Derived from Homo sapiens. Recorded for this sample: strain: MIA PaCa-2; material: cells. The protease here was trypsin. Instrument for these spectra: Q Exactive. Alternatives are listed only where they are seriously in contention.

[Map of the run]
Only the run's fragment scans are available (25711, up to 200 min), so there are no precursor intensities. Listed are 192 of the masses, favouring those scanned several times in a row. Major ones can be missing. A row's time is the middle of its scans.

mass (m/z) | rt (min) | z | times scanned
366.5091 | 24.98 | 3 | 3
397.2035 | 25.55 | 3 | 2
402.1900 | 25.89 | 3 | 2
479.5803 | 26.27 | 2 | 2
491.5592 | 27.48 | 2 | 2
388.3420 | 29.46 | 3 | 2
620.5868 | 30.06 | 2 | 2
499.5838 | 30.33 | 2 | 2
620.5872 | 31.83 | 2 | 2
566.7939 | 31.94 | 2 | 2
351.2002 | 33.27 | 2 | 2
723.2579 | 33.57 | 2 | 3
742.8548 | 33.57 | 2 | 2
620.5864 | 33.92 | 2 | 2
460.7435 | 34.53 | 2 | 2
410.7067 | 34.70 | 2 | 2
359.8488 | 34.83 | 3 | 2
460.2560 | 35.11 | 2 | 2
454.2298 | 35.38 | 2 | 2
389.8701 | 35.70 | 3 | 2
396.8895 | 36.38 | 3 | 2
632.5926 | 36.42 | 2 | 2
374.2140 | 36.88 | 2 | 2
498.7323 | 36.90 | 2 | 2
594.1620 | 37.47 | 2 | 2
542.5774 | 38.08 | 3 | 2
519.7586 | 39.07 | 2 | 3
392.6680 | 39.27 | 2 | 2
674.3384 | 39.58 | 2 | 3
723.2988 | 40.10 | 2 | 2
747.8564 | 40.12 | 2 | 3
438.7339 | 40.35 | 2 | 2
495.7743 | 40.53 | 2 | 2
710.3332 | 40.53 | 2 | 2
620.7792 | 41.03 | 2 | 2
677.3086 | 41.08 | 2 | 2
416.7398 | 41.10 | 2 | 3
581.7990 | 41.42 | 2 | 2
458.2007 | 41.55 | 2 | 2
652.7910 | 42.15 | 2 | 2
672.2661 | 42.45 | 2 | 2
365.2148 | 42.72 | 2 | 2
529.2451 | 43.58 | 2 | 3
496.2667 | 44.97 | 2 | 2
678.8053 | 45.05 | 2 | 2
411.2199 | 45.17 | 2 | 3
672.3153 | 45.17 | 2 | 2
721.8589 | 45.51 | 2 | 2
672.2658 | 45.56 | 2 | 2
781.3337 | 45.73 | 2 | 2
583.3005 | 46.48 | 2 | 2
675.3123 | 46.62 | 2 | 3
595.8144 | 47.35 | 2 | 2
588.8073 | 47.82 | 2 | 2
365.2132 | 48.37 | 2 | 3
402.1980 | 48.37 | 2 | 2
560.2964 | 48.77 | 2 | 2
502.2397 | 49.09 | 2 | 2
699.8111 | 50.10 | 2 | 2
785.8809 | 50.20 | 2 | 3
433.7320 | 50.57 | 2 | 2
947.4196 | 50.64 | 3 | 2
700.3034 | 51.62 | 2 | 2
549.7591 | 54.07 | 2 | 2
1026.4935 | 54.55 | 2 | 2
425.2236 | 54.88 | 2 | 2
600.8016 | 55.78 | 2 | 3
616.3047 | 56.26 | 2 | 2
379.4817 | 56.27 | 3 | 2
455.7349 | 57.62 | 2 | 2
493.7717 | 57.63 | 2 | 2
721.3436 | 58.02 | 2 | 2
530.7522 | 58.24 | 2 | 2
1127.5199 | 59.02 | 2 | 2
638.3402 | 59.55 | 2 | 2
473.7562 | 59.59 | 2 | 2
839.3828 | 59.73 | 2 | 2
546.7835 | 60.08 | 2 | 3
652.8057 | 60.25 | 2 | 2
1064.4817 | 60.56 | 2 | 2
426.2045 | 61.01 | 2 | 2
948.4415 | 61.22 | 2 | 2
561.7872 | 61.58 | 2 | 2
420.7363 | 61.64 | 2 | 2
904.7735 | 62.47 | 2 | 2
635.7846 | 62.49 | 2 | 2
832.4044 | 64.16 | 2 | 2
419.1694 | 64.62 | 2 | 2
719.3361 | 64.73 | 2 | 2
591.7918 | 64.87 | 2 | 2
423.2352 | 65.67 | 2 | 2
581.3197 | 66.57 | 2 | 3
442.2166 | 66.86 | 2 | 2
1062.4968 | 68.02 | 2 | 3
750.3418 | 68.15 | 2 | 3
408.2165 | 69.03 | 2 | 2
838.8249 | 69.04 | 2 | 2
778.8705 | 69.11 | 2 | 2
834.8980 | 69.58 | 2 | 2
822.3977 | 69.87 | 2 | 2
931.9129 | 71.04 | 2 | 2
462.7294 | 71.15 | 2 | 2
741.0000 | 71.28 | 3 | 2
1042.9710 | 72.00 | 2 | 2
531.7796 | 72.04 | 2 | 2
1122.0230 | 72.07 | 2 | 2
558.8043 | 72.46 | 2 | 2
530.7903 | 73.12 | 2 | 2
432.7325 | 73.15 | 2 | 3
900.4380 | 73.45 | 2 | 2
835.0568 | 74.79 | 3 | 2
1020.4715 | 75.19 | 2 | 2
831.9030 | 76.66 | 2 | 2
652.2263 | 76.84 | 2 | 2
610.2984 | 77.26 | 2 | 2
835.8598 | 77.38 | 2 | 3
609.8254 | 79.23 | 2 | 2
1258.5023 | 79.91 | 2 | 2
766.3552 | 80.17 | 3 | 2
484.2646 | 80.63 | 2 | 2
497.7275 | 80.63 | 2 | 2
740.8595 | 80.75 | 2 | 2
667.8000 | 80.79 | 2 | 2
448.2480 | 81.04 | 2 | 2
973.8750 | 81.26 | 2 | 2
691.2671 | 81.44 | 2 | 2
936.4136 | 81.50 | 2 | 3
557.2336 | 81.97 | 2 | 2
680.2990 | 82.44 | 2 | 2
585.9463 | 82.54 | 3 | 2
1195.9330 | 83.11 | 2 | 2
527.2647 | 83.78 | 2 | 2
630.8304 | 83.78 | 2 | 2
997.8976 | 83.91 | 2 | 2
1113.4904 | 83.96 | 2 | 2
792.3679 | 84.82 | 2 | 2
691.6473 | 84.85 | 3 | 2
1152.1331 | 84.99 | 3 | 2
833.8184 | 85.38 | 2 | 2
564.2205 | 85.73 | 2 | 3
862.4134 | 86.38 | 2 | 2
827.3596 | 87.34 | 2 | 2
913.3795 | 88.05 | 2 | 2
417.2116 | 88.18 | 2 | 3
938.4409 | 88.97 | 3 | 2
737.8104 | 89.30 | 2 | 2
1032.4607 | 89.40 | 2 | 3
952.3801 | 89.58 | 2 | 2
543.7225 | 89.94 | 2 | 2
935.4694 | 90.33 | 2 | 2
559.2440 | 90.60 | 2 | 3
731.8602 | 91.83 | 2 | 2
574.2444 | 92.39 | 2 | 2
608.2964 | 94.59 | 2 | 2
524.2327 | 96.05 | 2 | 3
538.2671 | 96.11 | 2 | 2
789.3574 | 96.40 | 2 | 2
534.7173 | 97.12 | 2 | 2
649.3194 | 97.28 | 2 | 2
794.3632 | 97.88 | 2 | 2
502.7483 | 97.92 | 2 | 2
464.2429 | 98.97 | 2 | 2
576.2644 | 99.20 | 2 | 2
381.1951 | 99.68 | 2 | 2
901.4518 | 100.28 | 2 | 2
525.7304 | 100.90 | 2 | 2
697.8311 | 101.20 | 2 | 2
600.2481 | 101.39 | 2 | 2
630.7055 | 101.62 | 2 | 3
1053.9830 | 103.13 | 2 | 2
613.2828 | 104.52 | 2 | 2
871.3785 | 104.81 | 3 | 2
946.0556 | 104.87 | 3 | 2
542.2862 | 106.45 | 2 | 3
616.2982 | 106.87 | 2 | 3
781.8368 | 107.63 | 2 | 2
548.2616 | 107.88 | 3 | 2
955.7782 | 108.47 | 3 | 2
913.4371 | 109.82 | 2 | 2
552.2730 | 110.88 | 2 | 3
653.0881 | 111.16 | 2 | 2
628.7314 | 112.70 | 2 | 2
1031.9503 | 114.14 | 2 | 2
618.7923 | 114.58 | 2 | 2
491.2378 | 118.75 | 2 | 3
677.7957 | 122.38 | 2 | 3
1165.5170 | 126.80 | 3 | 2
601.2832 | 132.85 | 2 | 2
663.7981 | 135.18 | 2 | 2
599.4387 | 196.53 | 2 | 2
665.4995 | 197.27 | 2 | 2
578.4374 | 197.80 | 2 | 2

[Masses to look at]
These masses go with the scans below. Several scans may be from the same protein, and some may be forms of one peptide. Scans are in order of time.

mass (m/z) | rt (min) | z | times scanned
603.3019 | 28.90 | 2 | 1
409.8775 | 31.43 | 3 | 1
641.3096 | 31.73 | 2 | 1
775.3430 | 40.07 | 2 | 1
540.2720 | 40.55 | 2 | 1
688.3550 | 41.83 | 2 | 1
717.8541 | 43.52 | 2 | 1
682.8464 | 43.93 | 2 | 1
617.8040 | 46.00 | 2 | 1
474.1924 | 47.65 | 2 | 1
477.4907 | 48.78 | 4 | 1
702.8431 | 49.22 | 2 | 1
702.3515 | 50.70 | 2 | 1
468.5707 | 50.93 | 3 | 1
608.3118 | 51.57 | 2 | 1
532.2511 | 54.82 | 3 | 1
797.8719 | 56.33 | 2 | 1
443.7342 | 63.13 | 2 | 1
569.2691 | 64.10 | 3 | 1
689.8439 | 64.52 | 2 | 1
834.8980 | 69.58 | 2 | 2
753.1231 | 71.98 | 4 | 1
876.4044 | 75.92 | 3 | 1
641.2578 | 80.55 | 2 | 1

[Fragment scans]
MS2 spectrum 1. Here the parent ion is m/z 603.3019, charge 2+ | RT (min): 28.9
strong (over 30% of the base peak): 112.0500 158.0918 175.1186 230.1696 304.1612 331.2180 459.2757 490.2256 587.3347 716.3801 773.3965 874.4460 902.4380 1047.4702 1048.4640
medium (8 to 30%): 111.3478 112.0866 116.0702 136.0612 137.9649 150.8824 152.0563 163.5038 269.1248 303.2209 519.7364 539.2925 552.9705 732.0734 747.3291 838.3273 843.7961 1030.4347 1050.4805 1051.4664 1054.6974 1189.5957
Plausible peptides: {"(+229.16)-TQQEGEER": 0.99}
From: Nucleolar protein 14 (NOP14, P78316)
Marked peaks:
ion	m/z
y1	175.12
y2	304.16
y4	490.23
y6	747.33
b1	331.22
b2	459.28
b3	587.33
b4	716.38
b5	773.40
b6	902.44
y1-NH3	158.09
a1	303.22
a6	874.45
imm(R-NH3)	112.09
tag ion	230.17

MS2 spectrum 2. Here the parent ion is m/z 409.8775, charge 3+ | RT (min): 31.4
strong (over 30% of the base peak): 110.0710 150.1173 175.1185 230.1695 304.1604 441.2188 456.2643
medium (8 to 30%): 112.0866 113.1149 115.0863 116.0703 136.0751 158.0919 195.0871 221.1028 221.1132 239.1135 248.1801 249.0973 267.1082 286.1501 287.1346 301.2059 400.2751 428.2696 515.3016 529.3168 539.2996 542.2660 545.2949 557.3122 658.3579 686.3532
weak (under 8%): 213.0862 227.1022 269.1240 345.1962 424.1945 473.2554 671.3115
Plausible peptides: {"(+229.16)-PETETHER": 0.99}
From: tRNA (guanine(37)-N(1))-methyltransferase (TRMT5, Q32P41)
Marked peaks:
ion	m/z
y1	175.12
y2	304.16
y3	441.22
y3^2	221.11
y4	542.27
y5	671.31
b2	456.26
b3	557.31
b4	686.35
y1-NH3	158.09
y2-H2O	286.15
y2-NH3	287.13
y3-NH3	424.19
b3-H2O	539.30
a2	428.27
a3	529.32
a4	658.36
int. TH-H2O	221.10
int. TH	239.11
int. HE-H2O	249.10
int. HE	267.11
imm(H)	110.07
imm(R-NH3)	112.09
tag ion	230.17

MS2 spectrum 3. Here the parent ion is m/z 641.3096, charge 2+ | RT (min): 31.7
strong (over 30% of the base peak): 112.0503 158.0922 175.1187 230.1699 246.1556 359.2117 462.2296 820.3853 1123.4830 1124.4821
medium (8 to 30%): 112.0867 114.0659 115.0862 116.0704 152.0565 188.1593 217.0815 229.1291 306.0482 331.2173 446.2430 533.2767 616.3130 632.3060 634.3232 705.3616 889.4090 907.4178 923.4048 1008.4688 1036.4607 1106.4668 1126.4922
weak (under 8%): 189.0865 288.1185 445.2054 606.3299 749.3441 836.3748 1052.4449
Plausible peptides: {"(+229.16)-ESSTADSEAR": 0.99}
From: Large subunit GTPase 1 homolog (LSG1, Q9H089)
Marked peaks:
ion	m/z
y1	175.12
y2	246.16
y4	462.23
y7	749.34
y8	836.37
y9	923.40
b1	359.21
b2	446.24
b3	533.28
b4	634.32
b5	705.36
b6	820.39
b7	907.42
b8	1036.46
y1-NH3	158.09
y2-NH3	229.13
y4-NH3	445.21
b4-H2O	616.31
b7-H2O	889.41
a1	331.22
a4	606.33
a8	1008.47
prec-H2O^2	632.31
int. ST	189.09
int. SE	217.08
int. TAD	288.12
imm(R-NH3)	112.09
tag ion	230.17

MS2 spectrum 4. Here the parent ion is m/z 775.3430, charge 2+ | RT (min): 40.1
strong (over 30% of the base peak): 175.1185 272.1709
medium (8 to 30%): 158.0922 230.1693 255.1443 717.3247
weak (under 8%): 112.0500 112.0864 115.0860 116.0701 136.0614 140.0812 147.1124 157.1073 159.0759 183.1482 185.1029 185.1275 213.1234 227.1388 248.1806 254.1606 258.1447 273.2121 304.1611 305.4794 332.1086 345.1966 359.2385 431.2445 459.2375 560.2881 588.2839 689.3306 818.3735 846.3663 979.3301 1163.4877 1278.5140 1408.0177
Plausible peptides: {"(+229.16)-DNEEETTDDPR": 0.99}
From: Cell division cycle 5-like protein (CDC5L, Q99459)
Marked peaks:
ion	m/z
y1	175.12
y2	272.17
b1	345.20
b2	459.24
b3	588.28
b4	717.32
b5	846.37
b8	1163.49
b9	1278.51
y1-H2O	157.11
y1-NH3	158.09
y2-H2O	254.16
y2-NH3	255.14
a2	431.24
a3	560.29
a4	689.33
a5	818.37
int. TDD	332.11
imm(R-NH3)	112.09
tag ion	230.17

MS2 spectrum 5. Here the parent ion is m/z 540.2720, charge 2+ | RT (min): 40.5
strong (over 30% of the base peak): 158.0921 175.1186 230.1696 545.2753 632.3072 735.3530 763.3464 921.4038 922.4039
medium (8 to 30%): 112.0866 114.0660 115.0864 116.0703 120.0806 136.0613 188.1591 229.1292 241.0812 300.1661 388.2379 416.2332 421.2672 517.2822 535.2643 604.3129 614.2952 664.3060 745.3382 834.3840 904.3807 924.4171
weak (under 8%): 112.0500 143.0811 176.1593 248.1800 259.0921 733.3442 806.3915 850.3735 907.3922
Plausible peptides: {"(+229.16)-GEESMAAR": 0.99}
From: RNA exonuclease 4 (REXO4, Q9GZR2)
Marked peaks:
ion	m/z
y1	175.12
y5	535.26
y6	664.31
b2	416.23
b3	545.28
b4	632.31
b5	763.35
b6	834.38
y1-NH3	158.09
y2-NH3	229.13
y3-NH3	300.17
b4-H2O	614.30
b5-H2O	745.34
a2	388.24
a3	517.28
a4	604.31
a5	735.35
a6	806.39
int. AA-CO	115.09
int. AA	143.08
int. EE-H2O	241.08
int. EE	259.09
imm(R-NH3)	112.09
tag ion	230.17

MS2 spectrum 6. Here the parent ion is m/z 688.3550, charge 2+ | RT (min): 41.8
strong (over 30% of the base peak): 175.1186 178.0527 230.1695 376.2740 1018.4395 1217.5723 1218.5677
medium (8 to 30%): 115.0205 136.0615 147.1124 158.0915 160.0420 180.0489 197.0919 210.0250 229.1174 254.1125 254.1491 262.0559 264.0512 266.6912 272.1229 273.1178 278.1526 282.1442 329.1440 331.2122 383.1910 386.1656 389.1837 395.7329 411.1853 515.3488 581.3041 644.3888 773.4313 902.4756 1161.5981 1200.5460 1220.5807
Plausible peptides: {"(+42.01)-ATGGGAEEERK(+229.16)": 0.99}
From: Zinc finger CCHC domain-containing protein 3 (ZCCHC3, Q9NUD5)
Marked peaks:
ion	m/z
y1	376.27
y9	1161.60
y9^2	581.30
b3	272.12
b4	329.14
b5	386.17
y2-NH3	515.35
y3-NH3	644.39
y4-NH3	773.43
y5-NH3	902.48
b2-H2O	197.09
b3-H2O	254.11
int. TGGG	273.12
tag ion	230.17

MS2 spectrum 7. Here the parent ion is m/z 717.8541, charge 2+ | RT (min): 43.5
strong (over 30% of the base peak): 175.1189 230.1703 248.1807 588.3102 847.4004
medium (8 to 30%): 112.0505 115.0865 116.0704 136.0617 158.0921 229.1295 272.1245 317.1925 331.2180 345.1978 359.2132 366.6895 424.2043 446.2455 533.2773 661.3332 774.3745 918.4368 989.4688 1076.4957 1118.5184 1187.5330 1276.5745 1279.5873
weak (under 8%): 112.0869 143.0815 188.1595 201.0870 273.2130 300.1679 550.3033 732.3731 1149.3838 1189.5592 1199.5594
Plausible peptides: {"(+229.16)-ESSQADAAEAAR": 0.99}
From: Zinc finger protein 131 (ZNF131, P52739)
Marked peaks:
ion	m/z
y1	175.12
y3	317.19
y6	588.31
y8	774.37
y11	1076.50
b1	359.21
b2	446.25
b3	533.28
b4	661.33
b5	732.37
b6	847.40
b7	918.44
b8	989.47
b9	1118.52
b10	1189.56
y1-NH3	158.09
y2-NH3	229.13
y3-NH3	300.17
a1	331.22
int. AA-CO	115.09
int. AA	143.08
int. AE	201.09
int. AAE	272.12
imm(R-NH3)	112.09
tag ion	230.17

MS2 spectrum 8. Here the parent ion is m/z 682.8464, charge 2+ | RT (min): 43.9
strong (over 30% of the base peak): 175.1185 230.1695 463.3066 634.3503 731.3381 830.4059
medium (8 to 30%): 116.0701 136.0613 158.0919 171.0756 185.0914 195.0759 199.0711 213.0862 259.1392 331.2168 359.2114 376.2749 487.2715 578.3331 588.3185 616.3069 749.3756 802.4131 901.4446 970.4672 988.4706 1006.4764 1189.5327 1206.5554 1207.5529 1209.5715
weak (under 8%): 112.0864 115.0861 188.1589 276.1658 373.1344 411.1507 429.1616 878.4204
Plausible peptides: {"(+229.16)-EQEDVASTTR": 0.99}
From: E3 UFM1-protein ligase 1 (UFL1, O94874)
Marked peaks:
ion	m/z
y1	175.12
y2	276.17
y6	634.35
y7	749.38
y8	878.42
y9	1006.48
b1	359.21
b2	487.27
b3	616.31
b4	731.34
b5	830.41
b6	901.44
b7	988.47
y1-NH3	158.09
y2-NH3	259.14
b7-H2O	970.47
a1	331.22
a3	588.32
a5	802.41
int. QED	373.13
imm(R-NH3)	112.09
tag ion	230.17

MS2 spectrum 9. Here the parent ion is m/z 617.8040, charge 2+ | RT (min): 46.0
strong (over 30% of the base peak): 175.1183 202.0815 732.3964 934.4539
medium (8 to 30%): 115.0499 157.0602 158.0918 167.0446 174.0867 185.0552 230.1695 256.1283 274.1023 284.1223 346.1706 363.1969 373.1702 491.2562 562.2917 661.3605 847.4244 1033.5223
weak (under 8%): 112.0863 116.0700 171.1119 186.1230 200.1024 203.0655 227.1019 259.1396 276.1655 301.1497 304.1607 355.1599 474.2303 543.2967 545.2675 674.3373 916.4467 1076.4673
Plausible peptides: {"(+229.16)-SPEMQEER": 0.90}
From: Probable ATP-dependent RNA helicase DHX37 (DHX37, Q8IY37)
Marked peaks:
ion	m/z
y1	175.12
y2	304.16
b3	543.30
b4	674.34
y1-NH3	158.09
imm(R-NH3)	112.09
tag ion	230.17

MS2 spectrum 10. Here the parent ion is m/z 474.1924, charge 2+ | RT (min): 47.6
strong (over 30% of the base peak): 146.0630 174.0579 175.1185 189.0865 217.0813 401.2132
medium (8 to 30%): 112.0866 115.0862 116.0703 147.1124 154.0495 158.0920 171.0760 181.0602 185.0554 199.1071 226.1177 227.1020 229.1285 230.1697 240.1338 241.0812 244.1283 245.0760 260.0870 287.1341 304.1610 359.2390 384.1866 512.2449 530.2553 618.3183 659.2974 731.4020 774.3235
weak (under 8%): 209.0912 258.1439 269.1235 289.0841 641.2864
Plausible peptides: {"(+42.01)-MDEEPER": 0.99}
From: General transcription factor IIH subunit 2-like protein (GTF2H2C, Q6P1K8) (or a close relative)
Marked peaks:
ion	m/z
y1	175.12
y2	304.16
y3	401.21
y4	530.26
y5	659.30
y6	774.32
b1	174.06
b2	289.08
y1-NH3	158.09
y2-NH3	287.13
y3-NH3	384.19
y4-H2O	512.24
y5-H2O	641.29
a1	146.06
int. EP-CO	199.11
int. EP-H2O	209.09
int. DE-CO	217.08
int. EP	227.10
int. DE	245.08
imm(R-NH3)	112.09

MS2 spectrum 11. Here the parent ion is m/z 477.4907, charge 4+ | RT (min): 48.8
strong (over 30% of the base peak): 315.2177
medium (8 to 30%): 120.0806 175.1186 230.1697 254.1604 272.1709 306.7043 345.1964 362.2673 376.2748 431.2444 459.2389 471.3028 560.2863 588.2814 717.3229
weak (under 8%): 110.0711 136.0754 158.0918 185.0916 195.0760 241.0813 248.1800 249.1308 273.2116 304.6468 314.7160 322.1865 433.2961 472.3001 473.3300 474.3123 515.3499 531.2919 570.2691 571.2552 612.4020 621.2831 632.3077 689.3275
Compared with scan 4, this peptide measures about 357.26 Da heavier. The peaks in common include scan 4's b1, b2, b3 and b4.
Plausible peptides: {"(+229.16)-DNEEETTDDPRK(+229.16)": 0.99}
From: Cell division cycle 5-like protein (CDC5L, Q99459)
Marked peaks:
ion	m/z
y1	376.27
y3^2	315.22
y7^2	531.29
b1	345.20
b2	459.24
b3	588.28
b4	717.32
y2-NH3	515.35
y3-NH3	612.40
y3-NH3^2	306.70
b3-H2O	570.27
b3-NH3	571.26
a2	431.24
a3	560.29
a4	689.33
int. PR	254.16
tag ion	230.17

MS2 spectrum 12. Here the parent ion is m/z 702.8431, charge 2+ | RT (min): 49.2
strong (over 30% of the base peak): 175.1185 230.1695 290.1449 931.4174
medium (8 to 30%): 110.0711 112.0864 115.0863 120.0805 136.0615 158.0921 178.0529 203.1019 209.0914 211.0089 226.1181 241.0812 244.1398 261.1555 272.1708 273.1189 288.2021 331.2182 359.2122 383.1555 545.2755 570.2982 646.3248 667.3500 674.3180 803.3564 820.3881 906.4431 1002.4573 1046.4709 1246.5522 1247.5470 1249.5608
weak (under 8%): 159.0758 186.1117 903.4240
Plausible peptides: {"(+229.16)-EGEEEQAIN(+0.98)R": 0.99}
From: HEAT repeat-containing protein 1 (HEATR1, Q9H583)
Marked peaks:
ion	m/z
y1	175.12
y2	290.14
y9	1046.47
b1	359.21
b3	545.28
b4	674.32
b5	803.36
b6	931.42
b7	1002.46
y1-NH3	158.09
y2-NH3	273.12
a1	331.22
a4	646.32
a6	903.42
imm(R-NH3)	112.09
tag ion	230.17

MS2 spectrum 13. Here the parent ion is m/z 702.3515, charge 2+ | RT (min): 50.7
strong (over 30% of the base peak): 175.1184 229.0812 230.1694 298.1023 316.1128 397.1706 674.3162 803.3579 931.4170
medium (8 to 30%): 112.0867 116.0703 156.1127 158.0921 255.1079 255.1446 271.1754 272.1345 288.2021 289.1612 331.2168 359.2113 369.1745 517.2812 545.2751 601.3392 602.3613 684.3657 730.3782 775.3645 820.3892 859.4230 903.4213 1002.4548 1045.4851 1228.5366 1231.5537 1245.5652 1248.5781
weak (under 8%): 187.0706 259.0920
Relative to scan 12, this peptide measures about 0.98 Da lighter. Recurring here: that scan's b1, b3, b4, b5, b6, b7 and y1. Shifted by that mass: that scan's y2 to 289.16, y9 to 1045.49.
Plausible peptides: {"(+229.16)-EGEEEQAINR": 0.99}
From: HEAT repeat-containing protein 1 (HEATR1, Q9H583)
Marked peaks:
ion	m/z
y1	175.12
y2	289.16
y5	601.34
y6	730.38
y7	859.42
y9	1045.49
b1	359.21
b3	545.28
b4	674.32
b5	803.36
b6	931.42
b7	1002.45
y1-NH3	158.09
y2-NH3	272.13
a1	331.22
a3	517.28
a5	775.36
a6	903.42
int. GE	187.07
int. EE	259.09
int. GEE-H2O	298.10
int. GEE	316.11
imm(R-NH3)	112.09
tag ion	230.17

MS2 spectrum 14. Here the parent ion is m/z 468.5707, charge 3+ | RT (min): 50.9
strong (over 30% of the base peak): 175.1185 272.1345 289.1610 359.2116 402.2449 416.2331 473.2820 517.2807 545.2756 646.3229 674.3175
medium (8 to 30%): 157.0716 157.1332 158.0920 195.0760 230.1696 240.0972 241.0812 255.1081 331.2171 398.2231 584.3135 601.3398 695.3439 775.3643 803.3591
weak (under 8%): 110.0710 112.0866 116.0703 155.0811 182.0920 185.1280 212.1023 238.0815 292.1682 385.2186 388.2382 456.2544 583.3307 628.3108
The same neutral mass as scan 13, at another charge and at about the same time. Shared peaks include that scan's b1, b3, b4, b5, y1, y2 and y5.
Plausible peptides: {"(+229.16)-EGEEEQAINR": 0.99}
From: HEAT repeat-containing protein 1 (HEATR1, Q9H583)
Marked peaks:
ion	m/z
y1	175.12
y2	289.16
y3	402.24
y4	473.28
y5	601.34
b1	359.21
b2	416.23
b3	545.28
b4	674.32
b5	803.36
y1-NH3	158.09
y2-NH3	272.13
y3-NH3	385.22
y4-NH3	456.25
y5-NH3	584.31
b2-H2O	398.22
a1	331.22
a2	388.24
a3	517.28
a4	646.32
a5	775.36
int. AI-CO	157.13
int. AI	185.13
imm(R-NH3)	112.09
tag ion	230.17

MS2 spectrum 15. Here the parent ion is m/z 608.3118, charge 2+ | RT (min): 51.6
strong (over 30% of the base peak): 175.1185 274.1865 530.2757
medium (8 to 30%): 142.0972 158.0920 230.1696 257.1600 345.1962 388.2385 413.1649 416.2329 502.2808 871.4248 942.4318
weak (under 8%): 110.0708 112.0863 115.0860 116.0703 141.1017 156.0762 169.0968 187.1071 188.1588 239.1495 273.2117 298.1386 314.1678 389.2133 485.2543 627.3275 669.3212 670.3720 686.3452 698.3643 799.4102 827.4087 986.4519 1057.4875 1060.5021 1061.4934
Plausible peptides: {"(+229.16)-DANPAEDVR": 0.99}
From: tRNA (guanine(37)-N(1))-methyltransferase (TRMT5, Q32P41)
Marked peaks:
ion	m/z
y1	175.12
y2	274.19
y3	389.21
y6	686.35
y8	871.42
b1	345.20
b2	416.23
b3	530.28
b4	627.33
b5	698.36
b6	827.41
b7	942.43
y1-NH3	158.09
y2-NH3	257.16
y6-NH3	669.32
a2	388.24
a3	502.28
a5	670.37
a6	799.41
int. PA-CO	141.10
int. PA	169.10
int. PAE	298.14
int. PAED	413.16
imm(R-NH3)	112.09
tag ion	230.17

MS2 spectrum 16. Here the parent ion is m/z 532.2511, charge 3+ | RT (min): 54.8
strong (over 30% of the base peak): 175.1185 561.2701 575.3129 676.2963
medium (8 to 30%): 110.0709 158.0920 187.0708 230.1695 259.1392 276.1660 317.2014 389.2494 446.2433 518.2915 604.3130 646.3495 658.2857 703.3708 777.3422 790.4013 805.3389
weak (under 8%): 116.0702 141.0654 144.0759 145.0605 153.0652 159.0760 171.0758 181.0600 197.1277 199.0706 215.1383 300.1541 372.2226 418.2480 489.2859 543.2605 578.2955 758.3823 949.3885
Plausible peptides: {"(+229.16)-SEDDESGAGELTR": 0.99}
From: DNA replication licensing factor MCM7 (MCM7, P33993)
Marked peaks:
ion	m/z
y1	175.12
y2	276.17
y3	389.25
y4	518.29
y5	575.31
y6	646.35
y7	703.37
y8	790.40
b1	317.20
b2	446.24
b3	561.27
b4	676.30
b5	805.34
b7	949.39
y1-NH3	158.09
y2-NH3	259.14
y3-NH3	372.22
b3-H2O	543.26
b4-H2O	658.29
a2	418.25
a5	777.34
int. SG	145.06
int. GE-CO	159.08
int. GE	187.07
int. LT-H2O	197.13
int. LT	215.14
int. GEL	300.15
tag ion	230.17

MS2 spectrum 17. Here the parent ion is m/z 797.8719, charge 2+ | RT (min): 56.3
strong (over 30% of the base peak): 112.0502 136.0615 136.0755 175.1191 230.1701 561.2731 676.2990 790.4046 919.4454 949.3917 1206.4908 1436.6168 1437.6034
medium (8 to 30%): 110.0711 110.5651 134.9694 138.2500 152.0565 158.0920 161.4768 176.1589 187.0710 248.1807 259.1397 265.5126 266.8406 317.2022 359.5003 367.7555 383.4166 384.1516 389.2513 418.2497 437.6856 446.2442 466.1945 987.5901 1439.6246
The same neutral mass as scan 16, in a different charge state, but 2 min later. Recurring here: scan 16's b1, b2, b3, b4, b7, y1, y3 and y8.
Plausible peptides: {"(+229.16)-SEDDESGAGELTR": 0.99}
From: DNA replication licensing factor MCM7 (MCM7, P33993)
Marked peaks:
ion	m/z
y1	175.12
y3	389.25
y8	790.40
y9	919.45
b1	317.20
b2	446.24
b3	561.27
b4	676.30
b7	949.39
b10	1206.49
y1-NH3	158.09
y2-NH3	259.14
a2	418.25
int. GE	187.07
tag ion	230.17

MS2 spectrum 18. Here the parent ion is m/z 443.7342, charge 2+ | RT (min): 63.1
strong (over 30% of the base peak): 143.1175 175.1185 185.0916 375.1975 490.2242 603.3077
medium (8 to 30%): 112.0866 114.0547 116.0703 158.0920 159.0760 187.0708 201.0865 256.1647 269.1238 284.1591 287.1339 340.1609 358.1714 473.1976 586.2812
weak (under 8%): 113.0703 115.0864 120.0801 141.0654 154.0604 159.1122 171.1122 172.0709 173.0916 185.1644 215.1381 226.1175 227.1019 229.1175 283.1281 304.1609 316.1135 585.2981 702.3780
Plausible peptides: no peptide assigned

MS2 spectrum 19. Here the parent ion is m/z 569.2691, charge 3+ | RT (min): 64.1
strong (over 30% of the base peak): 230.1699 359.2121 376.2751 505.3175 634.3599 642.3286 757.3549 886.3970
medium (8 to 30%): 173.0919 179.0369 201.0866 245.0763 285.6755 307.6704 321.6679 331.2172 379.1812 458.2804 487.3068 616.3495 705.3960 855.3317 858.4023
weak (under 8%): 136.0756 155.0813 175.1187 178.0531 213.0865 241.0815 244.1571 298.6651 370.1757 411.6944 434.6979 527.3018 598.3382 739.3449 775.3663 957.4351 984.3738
Plausible peptides: {"(+229.16)-EVSDSEAGGGPQGER picked at isotope +2": 0.50}
From: HIRA-interacting protein 3 (HIRIP3, Q9BW71), if the peptide is right
Marked peaks:
ion	m/z
y1	175.12
y8	757.35
y8^2	379.18
y10	957.44
b1	359.21
b2	458.28
y8-H2O	739.34
y8-H2O^2	370.18
b3-H2O	527.30
b4-H2O	642.33
b6-H2O	858.40
a1	331.22
tag ion	230.17

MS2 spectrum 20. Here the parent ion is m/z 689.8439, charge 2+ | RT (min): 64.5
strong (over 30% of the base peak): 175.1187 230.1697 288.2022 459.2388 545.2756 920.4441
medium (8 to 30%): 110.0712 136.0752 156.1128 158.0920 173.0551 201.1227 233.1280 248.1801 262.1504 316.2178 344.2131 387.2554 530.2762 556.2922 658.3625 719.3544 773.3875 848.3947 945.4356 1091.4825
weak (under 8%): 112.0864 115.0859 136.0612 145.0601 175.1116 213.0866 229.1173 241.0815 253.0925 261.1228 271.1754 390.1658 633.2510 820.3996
Plausible peptides: {"(+229.16)-NDPYEQDIR": 0.99}
From: Msx2-interacting protein (SPEN, Q96T58)
Marked peaks:
ion	m/z
y1	175.12
y2	288.20
y7	920.44
b1	344.21
b2	459.24
b3	556.29
b4	719.35
b5	848.39
b7	1091.48
y1-NH3	158.09
y2-NH3	271.18
a1	316.22
a5	820.40
int. DI-CO	201.12
int. DP	213.09
int. DI	229.12
int. PY-CO	233.13
int. PY	261.12
int. PYE	390.17
int. PYEQD	633.25
imm(R-NH3)	112.09
imm(Y)	136.08
tag ion	230.17

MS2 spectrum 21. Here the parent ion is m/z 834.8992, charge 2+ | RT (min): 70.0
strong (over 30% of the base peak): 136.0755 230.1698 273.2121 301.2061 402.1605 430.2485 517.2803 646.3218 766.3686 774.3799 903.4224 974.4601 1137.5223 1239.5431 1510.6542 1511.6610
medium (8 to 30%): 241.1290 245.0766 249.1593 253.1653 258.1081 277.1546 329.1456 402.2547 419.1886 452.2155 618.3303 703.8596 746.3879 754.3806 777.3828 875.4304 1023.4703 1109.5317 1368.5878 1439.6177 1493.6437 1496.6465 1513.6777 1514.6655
Plausible peptides: {"(+229.16)-AESEQEAYLRED": 0.99}
From: Diablo IAP-binding mitochondrial protein (DIABLO, Q9NR28)
Marked peaks:
ion	m/z
y3	419.19
y6	766.37
y8	1023.47
y10	1239.54
y11	1368.59
b1	301.21
b2	430.25
b3	517.28
b4	646.32
b5	774.38
b6	903.42
b7	974.46
b8	1137.52
b10^2	703.86
y2-H2O	245.08
y3-NH3	402.16
a1	273.21
a2	402.25
a4	618.33
a5	746.39
a6	875.43
a8	1109.53
int. YL-CO	249.16
int. EQ	258.11
int. YL	277.15
int. QEA	329.15
imm(Y)	136.08
tag ion	230.17

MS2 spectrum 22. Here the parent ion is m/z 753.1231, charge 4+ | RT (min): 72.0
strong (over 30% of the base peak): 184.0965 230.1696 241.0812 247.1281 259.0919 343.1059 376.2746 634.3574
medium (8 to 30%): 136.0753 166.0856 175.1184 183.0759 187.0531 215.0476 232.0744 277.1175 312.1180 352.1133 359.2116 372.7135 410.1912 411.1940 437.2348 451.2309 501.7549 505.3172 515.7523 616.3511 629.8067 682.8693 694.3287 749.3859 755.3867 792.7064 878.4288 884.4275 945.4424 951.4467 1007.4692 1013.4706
Plausible peptides: {"(+229.16)-EQREEEVEEEEK(+229.16)EEDEEK(+229.16)": 0.99}
From: HIRA-interacting protein 3 (HIRIP3, Q9BW71)
Marked peaks:
ion	m/z
y1	376.27
y2	505.32
y3	634.36
y4	749.39
y5	878.43
y6	1007.47
y7^2	682.87
y17^3	884.43
b1	359.21
b5^2	451.23
b6^2	515.75
b8^2	629.81
b9^2	694.33
b15^3	792.71
y3-H2O	616.35
b4-NH3	755.39
b6-NH3	1013.47
tag ion	230.17

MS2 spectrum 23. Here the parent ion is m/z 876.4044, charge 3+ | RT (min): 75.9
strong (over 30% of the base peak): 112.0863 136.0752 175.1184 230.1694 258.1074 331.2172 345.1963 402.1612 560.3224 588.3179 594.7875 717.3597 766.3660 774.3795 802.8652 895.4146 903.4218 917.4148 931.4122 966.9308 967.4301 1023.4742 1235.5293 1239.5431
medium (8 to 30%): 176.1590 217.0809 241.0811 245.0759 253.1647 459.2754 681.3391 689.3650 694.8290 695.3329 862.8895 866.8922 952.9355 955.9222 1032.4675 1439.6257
Compared with scan 21, the neutral mass is about 958.41 Da heavier. Recurring here: that scan's y6, y8 and y10.
Plausible peptides: {"(+229.16)-TQEEGEERAESEQEAYLRED": 0.99}
From: Diablo IAP-binding mitochondrial protein (DIABLO, Q9NR28)
Marked peaks:
ion	m/z
y5	695.33
y6	766.37
y7	895.41
y8	1023.47
y10	1239.54
y12	1439.63
y14^2	862.89
y16^2	955.92
b1	331.22
b2	459.28
b3	588.32
b4	717.36
b5	774.38
b6	903.42
b7	1032.47
b8^2	594.79
b10^2	694.83
b12^2	802.87
b13^2	866.89
b14^2	931.41
b15^2	966.93
y2-H2O	245.08
y3-NH3	402.16
a3	560.32
a4	689.37
int. ES	217.08
int. QE	258.11
imm(R-NH3)	112.09
imm(Y)	136.08
tag ion	230.17
b15^2+i	967.43

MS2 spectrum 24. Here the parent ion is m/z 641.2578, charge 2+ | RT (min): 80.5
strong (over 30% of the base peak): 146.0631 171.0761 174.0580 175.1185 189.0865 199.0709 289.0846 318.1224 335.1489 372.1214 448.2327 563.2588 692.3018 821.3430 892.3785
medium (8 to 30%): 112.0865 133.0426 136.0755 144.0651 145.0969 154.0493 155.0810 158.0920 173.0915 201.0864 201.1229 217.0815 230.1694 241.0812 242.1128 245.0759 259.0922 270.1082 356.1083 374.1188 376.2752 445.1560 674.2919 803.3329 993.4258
Plausible peptides: {"(+42.01)-MDTAEEDIC(+57.02)R": 0.99}
From: E3 ubiquitin-protein ligase MARCHF6 (MARCHF6, O60337)
Marked peaks:
ion	m/z
y1	175.12
y2	335.15
y3	448.23
y4	563.26
y5	692.30
y6	821.34
y7	892.38
y8	993.43
b1	174.06
b2	289.08
y1-NH3	158.09
y2-NH3	318.12
y5-H2O	674.29
y6-H2O	803.33
b3-H2O	372.12
a1	146.06
int. TA-CO	145.10
int. TA-H2O	155.08
int. TA	173.09
int. DT-CO	189.09
int. DT-H2O	199.07
int. AE	201.09
int. DT	217.08
int. EE-H2O	241.08
int. ED	245.08
int. EE	259.09
int. EED-H2O	356.11
int. EED	374.12
int. AEED	445.16
imm(R-NH3)	112.09
imm(C(cam))	133.04

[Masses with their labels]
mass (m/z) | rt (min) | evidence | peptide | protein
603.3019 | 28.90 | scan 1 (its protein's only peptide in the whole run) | (+229.16)-TQQEGEER | NOP14 (rests on one peptide)
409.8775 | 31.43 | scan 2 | (+229.16)-PETETHER | TRMT5
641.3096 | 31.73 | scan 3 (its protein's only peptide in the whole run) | (+229.16)-ESSTADSEAR | LSG1 (rests on one peptide)
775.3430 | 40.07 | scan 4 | (+229.16)-DNEEETTDDPR | CDC5L
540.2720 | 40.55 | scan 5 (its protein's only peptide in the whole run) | (+229.16)-GEESMAAR | REXO4 (rests on one peptide)
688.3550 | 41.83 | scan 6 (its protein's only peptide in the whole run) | (+42.01)-ATGGGAEEERK(+229.16) | ZCCHC3 (rests on one peptide)
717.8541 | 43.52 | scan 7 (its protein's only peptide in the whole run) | (+229.16)-ESSQADAAEAAR | ZNF131 (rests on one peptide)
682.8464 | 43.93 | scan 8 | (+229.16)-EQEDVASTTR | UFL1
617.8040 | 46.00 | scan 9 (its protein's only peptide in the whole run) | (+229.16)-SPEMQEER | DHX37 (rests on one peptide)
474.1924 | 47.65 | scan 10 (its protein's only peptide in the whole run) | (+42.01)-MDEEPER | GTF2H2C (or a close relative) (rests on one peptide)
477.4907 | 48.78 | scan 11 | (+229.16)-DNEEETTDDPRK(+229.16) | CDC5L
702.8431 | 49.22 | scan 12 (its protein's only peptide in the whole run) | (+229.16)-EGEEEQAIN(+0.98)R | HEATR1 (rests on one peptide)
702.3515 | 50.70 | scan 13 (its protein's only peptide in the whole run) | (+229.16)-EGEEEQAINR | HEATR1 (rests on one peptide)
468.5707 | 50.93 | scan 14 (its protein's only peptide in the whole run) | (+229.16)-EGEEEQAINR | HEATR1 (rests on one peptide)
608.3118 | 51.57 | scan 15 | (+229.16)-DANPAEDVR | TRMT5
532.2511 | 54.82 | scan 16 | (+229.16)-SEDDESGAGELTR | MCM7
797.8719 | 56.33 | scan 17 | (+229.16)-SEDDESGAGELTR | MCM7
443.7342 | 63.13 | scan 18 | unknown | -
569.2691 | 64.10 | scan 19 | (+229.16)-EVSDSEAGGGPQGER picked at isotope +2 (uncertain) | HIRIP3, if the peptide is right
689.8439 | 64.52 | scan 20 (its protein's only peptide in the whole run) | (+229.16)-NDPYEQDIR | SPEN (rests on one peptide)
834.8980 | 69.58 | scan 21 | (+229.16)-AESEQEAYLRED | DIABLO
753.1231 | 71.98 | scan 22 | (+229.16)-EQREEEVEEEEK(+229.16)EEDEEK(+229.16) | HIRIP3
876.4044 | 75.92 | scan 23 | (+229.16)-TQEEGEERAESEQEAYLRED | DIABLO
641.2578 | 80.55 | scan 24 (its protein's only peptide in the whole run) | (+42.01)-MDTAEEDIC(+57.02)R | MARCHF6 (rests on one peptide)

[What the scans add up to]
- Scans 2 and 15: 2 peptides of tRNA (guanine(37)-N(1))-methyltransferase (TRMT5, Q32P41). These scans cover residues 61-68 and 424-432 of its 509 residues.
- Scans 4 and 11: 2 peptides of Cell division cycle 5-like protein (CDC5L, Q99459). These scans cover residues 111-122 of its 802 residues.
- Scans 21 and 23: 2 peptides of Diablo IAP-binding mitochondrial protein (DIABLO, Q9NR28). These scans cover residues 220-239 of its 239 residues.